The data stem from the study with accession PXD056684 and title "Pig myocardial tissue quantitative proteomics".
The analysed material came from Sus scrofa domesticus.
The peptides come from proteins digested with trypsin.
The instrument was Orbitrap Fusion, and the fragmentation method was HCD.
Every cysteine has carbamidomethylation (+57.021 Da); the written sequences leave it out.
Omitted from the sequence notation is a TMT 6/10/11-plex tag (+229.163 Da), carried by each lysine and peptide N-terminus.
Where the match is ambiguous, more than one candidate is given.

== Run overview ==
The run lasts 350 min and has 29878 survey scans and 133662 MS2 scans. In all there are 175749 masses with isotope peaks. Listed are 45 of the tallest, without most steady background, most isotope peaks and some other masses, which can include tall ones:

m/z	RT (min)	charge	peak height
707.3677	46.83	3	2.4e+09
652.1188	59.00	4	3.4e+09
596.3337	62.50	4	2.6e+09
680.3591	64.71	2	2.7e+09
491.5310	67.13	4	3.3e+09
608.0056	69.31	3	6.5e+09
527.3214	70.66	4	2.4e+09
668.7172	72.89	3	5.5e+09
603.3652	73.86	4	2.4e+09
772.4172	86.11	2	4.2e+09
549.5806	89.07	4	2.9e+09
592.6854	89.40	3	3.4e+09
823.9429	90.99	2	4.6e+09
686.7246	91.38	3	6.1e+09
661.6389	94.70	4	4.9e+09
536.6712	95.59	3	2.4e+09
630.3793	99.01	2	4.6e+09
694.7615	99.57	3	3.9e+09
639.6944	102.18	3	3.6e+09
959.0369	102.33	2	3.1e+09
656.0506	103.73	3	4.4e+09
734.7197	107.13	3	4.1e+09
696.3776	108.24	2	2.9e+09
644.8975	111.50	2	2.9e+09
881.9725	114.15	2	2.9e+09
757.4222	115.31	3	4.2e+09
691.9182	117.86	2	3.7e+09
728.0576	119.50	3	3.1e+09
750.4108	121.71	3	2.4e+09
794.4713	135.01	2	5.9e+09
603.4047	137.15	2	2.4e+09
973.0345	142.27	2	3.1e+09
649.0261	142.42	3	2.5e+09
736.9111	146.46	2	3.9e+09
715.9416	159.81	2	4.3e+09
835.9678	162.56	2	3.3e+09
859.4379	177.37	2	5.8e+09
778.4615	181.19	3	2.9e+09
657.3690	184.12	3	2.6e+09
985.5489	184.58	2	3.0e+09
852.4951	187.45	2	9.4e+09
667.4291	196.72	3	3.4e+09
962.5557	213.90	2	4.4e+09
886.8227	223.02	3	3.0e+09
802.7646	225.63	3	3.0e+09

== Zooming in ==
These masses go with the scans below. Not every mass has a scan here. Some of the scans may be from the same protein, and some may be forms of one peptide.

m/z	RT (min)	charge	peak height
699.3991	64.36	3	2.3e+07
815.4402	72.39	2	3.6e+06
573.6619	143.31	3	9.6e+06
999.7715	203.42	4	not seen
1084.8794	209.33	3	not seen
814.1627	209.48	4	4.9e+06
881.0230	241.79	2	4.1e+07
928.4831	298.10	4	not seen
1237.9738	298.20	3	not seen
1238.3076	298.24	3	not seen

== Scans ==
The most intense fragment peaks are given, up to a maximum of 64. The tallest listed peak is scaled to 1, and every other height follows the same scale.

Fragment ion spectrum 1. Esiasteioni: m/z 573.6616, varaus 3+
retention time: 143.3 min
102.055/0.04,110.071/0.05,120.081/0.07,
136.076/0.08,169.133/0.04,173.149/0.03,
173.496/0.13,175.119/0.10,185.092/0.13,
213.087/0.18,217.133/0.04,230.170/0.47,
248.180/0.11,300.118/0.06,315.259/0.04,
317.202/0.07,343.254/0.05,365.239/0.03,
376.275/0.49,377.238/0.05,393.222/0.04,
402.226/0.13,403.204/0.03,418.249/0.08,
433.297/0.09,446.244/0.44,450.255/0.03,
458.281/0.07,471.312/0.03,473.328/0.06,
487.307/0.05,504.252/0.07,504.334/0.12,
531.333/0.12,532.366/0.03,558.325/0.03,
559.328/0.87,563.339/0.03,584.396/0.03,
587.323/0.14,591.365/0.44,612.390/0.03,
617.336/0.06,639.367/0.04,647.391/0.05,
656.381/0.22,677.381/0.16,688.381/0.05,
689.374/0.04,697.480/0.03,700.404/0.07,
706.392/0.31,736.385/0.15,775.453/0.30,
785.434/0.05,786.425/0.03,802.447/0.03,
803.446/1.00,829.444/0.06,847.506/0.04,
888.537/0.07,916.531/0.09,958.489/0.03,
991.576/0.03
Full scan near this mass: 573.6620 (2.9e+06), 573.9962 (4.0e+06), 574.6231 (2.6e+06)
Candidate: SELPFLPDSQK (near certain, 99%)
From: Microtubule-associated protein (MAP4, A0A8D1R5F3)
Peak assignments: immonium E = 102.06, immonium F = 120.08, PD-CO internal = 185.09, PD internal = 213.09, intact tag = 230.17, PDS internal = 300.12, b1 = 317.20, y1 = 376.28, y5-H2O²⁺ = 393.22, y5²⁺ = 402.23, a2 = 418.25, b2 = 446.24, y6-NH3²⁺ = 450.26, y2-NH3 = 487.31, y2 = 504.33, a3 = 531.33, b3 = 559.33, y3 = 591.37, b4 = 656.38, y4-H2O = 688.38, y4 = 706.39, a5 = 775.45, b5-H2O = 785.43, y5-NH3 = 786.43, b5 = 803.45, a6 = 888.54, b6 = 916.53
Probably co-isolated: IDELEEM(ox)LTNNR/3 at m/z 574.62, with y1 = 175.12, y3 = 403.20, b2 = 458.28, y4 = 504.25, b3 = 587.32, y5 = 617.34, b4 = 700.40, b5 = 829.44, b6 = 958.49

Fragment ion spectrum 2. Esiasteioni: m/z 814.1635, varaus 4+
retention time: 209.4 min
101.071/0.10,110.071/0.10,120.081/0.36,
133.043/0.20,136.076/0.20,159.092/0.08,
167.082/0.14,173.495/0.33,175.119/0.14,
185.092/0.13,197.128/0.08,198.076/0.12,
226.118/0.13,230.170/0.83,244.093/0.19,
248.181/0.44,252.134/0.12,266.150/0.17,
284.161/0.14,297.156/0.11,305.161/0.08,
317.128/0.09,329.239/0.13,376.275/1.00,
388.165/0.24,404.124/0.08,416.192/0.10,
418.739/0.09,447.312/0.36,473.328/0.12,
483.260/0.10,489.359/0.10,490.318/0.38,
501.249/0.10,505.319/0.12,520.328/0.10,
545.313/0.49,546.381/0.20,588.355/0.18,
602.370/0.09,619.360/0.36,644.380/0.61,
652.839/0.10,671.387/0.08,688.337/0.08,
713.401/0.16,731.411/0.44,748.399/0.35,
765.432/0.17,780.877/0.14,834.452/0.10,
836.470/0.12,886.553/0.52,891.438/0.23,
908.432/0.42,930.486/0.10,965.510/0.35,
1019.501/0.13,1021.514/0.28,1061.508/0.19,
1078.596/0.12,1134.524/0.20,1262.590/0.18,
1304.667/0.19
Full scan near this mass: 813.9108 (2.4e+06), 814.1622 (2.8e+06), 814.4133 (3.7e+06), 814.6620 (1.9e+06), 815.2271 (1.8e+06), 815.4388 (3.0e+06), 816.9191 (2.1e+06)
Candidate: VTDVSCQDQIQGAGFLPSVLCEENK with an M+1 precursor (near certain, 99%)
From: Microtubule-associated protein (MAP4, A0A8D1R5F3)
Peak assignments: immonium Q = 101.07, immonium F = 120.08, immonium C(cam) = 133.04, PS-H2O internal = 167.08, PS internal = 185.09, intact tag = 230.17, QD internal = 244.09, PSV-H2O internal = 266.15, PSV internal = 284.16, b1 = 329.24, y1 = 376.28, CQD internal = 404.12, y2 = 490.32, b3 = 545.31, y3 = 619.36, b4 = 644.38, y9²⁺ = 652.84, b5-H2O = 713.40, b5 = 731.41, y4 = 748.40, b6 = 891.44, y5 = 908.43, y15-H2O²⁺ = 930.49, b7 = 1019.50, y6 = 1021.51, b8 = 1134.52, b9 = 1262.59, y9 = 1304.67

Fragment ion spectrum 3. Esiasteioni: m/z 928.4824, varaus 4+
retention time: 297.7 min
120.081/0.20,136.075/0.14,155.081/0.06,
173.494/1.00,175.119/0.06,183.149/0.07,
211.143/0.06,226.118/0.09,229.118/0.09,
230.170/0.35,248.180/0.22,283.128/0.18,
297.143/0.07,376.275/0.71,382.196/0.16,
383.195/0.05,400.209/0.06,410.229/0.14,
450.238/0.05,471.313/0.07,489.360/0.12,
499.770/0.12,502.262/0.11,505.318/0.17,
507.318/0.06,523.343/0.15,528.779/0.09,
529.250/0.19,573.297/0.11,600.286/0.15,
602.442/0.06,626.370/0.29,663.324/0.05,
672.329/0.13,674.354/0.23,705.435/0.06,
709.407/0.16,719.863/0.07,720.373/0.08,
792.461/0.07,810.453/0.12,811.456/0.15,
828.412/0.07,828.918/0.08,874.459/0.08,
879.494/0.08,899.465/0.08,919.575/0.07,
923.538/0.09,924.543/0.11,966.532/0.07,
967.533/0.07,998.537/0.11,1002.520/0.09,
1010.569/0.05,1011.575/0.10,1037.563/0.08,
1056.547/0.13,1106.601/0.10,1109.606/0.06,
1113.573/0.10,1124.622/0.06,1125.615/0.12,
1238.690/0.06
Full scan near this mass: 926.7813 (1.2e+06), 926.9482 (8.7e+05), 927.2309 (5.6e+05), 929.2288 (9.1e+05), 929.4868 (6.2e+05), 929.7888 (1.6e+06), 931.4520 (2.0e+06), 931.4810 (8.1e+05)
Candidate: EVTDPQVEDTLQALIPLGNGSGMIQTSIAPTER with an M+1 precursor (likely, 65%) / EVTDPQVEDTLQALIPLGN(deam)GSGMIQTSIAPTER (long shot, 25%)
A deamidated peptide is hard to tell from a heavier isotope of the unmodified one.
From: Microtubule-associated protein (MAP4, A0A8D1R5F3)
Peak assignments, assuming the first: y1 = 175.12, intact tag = 230.17, y4 = 502.26, y5 = 573.30, b4 = 674.35, y8 = 874.46, b6 = 899.47, b7 = 998.54, y9 = 1002.52

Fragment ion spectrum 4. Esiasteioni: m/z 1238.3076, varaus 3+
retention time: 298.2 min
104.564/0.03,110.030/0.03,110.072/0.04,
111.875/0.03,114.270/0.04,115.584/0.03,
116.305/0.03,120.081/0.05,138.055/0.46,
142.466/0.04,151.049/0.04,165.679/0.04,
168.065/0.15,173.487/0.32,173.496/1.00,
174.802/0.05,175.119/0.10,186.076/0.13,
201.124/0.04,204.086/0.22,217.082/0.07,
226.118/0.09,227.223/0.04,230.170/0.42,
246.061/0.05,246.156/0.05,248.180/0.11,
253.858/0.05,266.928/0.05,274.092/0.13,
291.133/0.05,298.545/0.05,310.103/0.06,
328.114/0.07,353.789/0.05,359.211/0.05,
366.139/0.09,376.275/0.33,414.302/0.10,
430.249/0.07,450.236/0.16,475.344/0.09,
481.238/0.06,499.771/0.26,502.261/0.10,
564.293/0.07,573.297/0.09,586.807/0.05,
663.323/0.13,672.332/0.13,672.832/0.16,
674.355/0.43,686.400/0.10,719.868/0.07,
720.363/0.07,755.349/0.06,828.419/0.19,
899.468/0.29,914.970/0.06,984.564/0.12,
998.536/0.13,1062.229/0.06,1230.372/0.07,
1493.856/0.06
Candidate: EVTDPQVEDTLQALIPLGNGSGMIQTSIAPTER with an M+3 precursor (toss-up, 60%) / EVTDPQVEDTLQALIPLGN(deam)GSGMIQTSIAPTER with an M+2 precursor (long shot, 25%)
A deamidated peptide is hard to tell from a heavier isotope of the unmodified one.
From: Microtubule-associated protein (MAP4, A0A8D1R5F3)
Peak assignments, assuming the first: y1 = 175.12, intact tag = 230.17, b1 = 359.21, y4 = 502.26, y5 = 573.30, b4 = 674.36, b6 = 899.47, y18²⁺ = 914.97, b7 = 998.54

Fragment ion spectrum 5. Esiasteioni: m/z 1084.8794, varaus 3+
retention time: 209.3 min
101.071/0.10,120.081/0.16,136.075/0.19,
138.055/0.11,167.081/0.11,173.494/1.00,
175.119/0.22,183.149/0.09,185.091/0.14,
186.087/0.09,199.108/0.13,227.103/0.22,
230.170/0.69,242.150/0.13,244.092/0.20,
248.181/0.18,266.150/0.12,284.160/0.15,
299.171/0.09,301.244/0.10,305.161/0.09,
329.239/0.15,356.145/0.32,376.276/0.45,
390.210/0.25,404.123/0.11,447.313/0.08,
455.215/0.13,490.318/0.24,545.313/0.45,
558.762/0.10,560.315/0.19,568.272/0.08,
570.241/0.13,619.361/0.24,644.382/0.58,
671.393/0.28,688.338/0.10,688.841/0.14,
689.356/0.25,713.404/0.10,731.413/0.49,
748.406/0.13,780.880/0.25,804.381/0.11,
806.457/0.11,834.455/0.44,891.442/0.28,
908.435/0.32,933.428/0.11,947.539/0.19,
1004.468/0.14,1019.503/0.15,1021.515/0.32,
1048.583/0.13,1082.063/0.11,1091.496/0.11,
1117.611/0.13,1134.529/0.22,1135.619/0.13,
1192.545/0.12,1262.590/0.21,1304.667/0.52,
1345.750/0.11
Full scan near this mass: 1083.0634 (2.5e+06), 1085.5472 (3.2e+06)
Candidate: VTDVSCQDQIQGAGFLPSVLCEENK (near certain, 99%)
From: Microtubule-associated protein (MAP4, A0A8D1R5F3)
Peak assignments: immonium Q = 101.07, immonium F = 120.08, GAG internal = 186.09, intact tag = 230.17, PSV-H2O internal = 266.15, PSV internal = 284.16, IQG internal = 299.17, a1 = 301.24, b1 = 329.24, y1 = 376.28, CQD internal = 404.12, y2 = 490.32, b3 = 545.31, y3 = 619.36, b4 = 644.38, b5-H2O = 713.40, b5 = 731.41, y4 = 748.41, b6 = 891.44, y5 = 908.44, b7 = 1019.50, y6 = 1021.52, b8 = 1134.53, b9 = 1262.59, y9 = 1304.67

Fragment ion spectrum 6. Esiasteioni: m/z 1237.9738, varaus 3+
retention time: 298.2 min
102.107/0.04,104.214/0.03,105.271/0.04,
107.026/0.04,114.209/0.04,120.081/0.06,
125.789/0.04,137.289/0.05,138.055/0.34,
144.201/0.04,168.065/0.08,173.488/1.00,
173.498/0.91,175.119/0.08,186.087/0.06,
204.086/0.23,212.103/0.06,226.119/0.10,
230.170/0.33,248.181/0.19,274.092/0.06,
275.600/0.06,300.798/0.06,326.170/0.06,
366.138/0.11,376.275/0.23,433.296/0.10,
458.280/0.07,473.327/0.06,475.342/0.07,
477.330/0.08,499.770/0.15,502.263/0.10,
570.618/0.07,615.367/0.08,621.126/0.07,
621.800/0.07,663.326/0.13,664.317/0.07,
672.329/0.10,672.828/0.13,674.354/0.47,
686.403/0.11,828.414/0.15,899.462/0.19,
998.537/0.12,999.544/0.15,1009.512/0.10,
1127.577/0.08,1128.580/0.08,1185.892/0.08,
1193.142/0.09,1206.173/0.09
Candidate: EVTDPQVEDTLQALIPLGN(deam)GSGMIQTSIAPTER with an M+1 precursor (long shot, 35%) / EVTDPQVEDTLQALIPLGNGSGMIQTSIAPTER with an M+2 precursor (long shot, 25%)
A deamidated peptide is hard to tell from a heavier isotope of the unmodified one.
From: Microtubule-associated protein (MAP4, A0A8D1R5F3), if the peptide is right
Peak assignments, assuming the first: y1 = 175.12, intact tag = 230.17, b2 = 458.28, y4 = 502.26, b4 = 674.35, b6 = 899.46, b7 = 998.54, b7 M+1 = 999.54, b8 = 1127.58, b8 M+1 = 1128.58

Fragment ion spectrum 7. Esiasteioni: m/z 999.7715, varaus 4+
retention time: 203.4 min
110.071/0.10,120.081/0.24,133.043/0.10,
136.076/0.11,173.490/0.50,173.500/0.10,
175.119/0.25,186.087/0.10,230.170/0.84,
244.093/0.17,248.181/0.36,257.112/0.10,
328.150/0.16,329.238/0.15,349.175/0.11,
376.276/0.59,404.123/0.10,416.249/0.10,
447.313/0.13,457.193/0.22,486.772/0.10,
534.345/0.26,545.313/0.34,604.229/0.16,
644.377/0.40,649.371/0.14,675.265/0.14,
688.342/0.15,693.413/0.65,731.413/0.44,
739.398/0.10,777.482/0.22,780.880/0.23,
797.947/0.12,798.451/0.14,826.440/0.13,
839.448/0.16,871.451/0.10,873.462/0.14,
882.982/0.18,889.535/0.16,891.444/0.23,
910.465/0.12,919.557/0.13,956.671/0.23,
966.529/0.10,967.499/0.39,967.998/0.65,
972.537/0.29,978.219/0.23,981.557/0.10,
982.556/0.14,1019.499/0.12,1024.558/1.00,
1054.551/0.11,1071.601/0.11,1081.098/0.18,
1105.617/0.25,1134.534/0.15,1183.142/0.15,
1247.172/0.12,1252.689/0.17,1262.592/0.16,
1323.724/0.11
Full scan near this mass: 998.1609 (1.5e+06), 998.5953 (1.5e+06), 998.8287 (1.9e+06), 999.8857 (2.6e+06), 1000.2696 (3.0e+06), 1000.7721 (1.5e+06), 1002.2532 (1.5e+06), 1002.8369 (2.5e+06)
Against scan 5, this peptide measures about 743.44 Da heavier. The peaks in common include that scan's b3, b4, b5, b6, b7, b8, b9 and y1.
Candidate: VTDVSCQDQIQGAGFLPSVLCEENKIDTGK (near certain, 99%)
From: Microtubule-associated protein (MAP4, A0A8D1R5F3)
Peak assignments: immonium F = 120.08, immonium C(cam) = 133.04, GAG internal = 186.09, intact tag = 230.17, b1 = 329.24, y1 = 376.28, CQD internal = 404.12, y3 = 534.35, b3 = 545.31, b4 = 644.38, y4 = 649.37, b5 = 731.41, y10²⁺ = 826.44, y11²⁺ = 882.98, b6 = 891.44, b7 = 1019.50, y14²⁺ = 1024.56, y15²⁺ = 1081.10, b8 = 1134.53, y17²⁺ = 1183.14, y19²⁺ = 1247.17, b9 = 1262.59

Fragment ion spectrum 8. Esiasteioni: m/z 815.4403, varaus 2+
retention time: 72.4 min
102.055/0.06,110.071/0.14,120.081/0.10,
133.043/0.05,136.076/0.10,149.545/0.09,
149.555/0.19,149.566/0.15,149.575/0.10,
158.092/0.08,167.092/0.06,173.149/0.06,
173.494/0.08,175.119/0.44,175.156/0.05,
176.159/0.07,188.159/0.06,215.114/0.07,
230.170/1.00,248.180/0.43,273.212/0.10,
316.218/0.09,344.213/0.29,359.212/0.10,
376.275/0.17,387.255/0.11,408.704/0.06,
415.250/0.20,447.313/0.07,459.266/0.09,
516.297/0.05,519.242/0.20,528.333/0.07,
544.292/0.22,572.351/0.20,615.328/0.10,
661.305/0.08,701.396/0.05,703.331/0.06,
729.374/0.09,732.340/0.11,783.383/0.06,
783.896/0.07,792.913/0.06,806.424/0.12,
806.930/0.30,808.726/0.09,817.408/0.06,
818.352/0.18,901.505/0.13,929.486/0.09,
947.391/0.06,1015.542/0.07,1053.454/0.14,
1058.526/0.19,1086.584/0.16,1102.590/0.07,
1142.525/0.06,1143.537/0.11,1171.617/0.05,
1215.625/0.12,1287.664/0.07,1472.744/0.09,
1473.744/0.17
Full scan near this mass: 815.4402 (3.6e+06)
Candidate: NAEANSLELGAVGR (near certain, 99%)
From: Microtubule-associated protein (MAP4, A0A8D1R5F3)
Peak assignments: immonium E = 102.06, y1-NH3 = 158.09, y1 = 175.12, y2-NH3 = 215.11, intact tag = 230.17, a1 = 316.22, b1 = 344.21, a2 = 387.26, b2 = 415.25, y5 = 459.27, a3 = 516.30, b3 = 544.29, y6 = 572.35, b4 = 615.33, y7 = 701.40, b5 = 729.37, parent-H2O²⁺ = 806.42, parent-NH3²⁺ = 806.93, y9 = 901.51, b7 = 929.49, y10 = 1015.54, b8 = 1058.53, y11 = 1086.58, b9 = 1171.62, y12 = 1215.63

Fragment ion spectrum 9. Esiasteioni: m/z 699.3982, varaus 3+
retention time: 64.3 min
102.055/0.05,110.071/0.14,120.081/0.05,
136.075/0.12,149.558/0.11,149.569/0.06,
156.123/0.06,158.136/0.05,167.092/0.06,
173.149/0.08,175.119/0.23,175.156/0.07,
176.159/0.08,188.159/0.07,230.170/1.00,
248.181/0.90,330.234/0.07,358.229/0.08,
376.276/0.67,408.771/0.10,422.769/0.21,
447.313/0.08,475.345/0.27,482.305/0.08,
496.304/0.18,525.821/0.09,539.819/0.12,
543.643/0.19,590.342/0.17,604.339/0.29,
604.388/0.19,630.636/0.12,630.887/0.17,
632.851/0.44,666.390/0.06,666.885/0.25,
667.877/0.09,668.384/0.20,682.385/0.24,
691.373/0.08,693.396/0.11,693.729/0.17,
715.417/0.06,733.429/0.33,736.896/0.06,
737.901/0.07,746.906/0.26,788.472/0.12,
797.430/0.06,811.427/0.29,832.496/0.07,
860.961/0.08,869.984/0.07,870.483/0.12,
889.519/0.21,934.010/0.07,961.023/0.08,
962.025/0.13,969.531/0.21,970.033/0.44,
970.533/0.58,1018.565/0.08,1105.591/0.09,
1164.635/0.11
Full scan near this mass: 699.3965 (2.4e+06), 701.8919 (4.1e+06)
Candidate: QKEFSEGVEEVK (near certain, 99%)
From: Microtubule-associated protein (MAP4, A0A8D1R5F3)
Peak assignments: immonium E = 102.06, immonium F = 120.08, intact tag = 230.17, a1 = 330.23, b1 = 358.23, y1 = 376.28, b3²⁺ = 422.77, y2 = 475.35, b4²⁺ = 496.30, b5²⁺ = 539.82, b6²⁺ = 604.34, y3 = 604.39, b7²⁺ = 632.85, b8²⁺ = 682.39, parent-H2O³⁺ = 693.40, parent-NH3³⁺ = 693.73, y4-H2O = 715.42, y4 = 733.43, b9-H2O²⁺ = 737.90, b9²⁺ = 746.91, b10²⁺ = 811.43, y5 = 832.50, b11²⁺ = 860.96, y11²⁺ = 869.98, y11²⁺ M+1 = 870.48, y6 = 889.52, y7 = 1018.57, y8 = 1105.59

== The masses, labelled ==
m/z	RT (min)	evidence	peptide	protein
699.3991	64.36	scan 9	QKEFSEGVEEVK	MAP4
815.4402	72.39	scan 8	NAEANSLELGAVGR	MAP4
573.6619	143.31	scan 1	SELPFLPDSQK	MAP4
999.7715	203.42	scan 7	VTDVSCQDQIQGAGFLPSVLCEENKIDTGK	MAP4
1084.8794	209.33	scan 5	VTDVSCQDQIQGAGFLPSVLCEENK	MAP4
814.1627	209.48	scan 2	VTDVSCQDQIQGAGFLPSVLCEENK with an M+1 precursor	MAP4
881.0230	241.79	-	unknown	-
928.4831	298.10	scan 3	EVTDPQVEDTLQALIPLGNGSGMIQTSIAPTER with an M+1 precursor (uncertain)	MAP4
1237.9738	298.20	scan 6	EVTDPQVEDTLQALIPLGN(deam)GSGMIQTSIAPTER with an M+1 precursor (only a guess)	MAP4, if the peptide is right
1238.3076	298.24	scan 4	EVTDPQVEDTLQALIPLGNGSGMIQTSIAPTER with an M+3 precursor (uncertain)	MAP4

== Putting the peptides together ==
- Scans 1, 2, 3, 4, 5, 7, 8 and 9: 6 peptides of Microtubule-associated protein (MAP4, A0A8D1R5F3). These scans cover residues 975-986, 1054-1064, 1116-1148, 1256-1269 and 1287-1316 of its 2249 residues. Scan 6 may belong here too.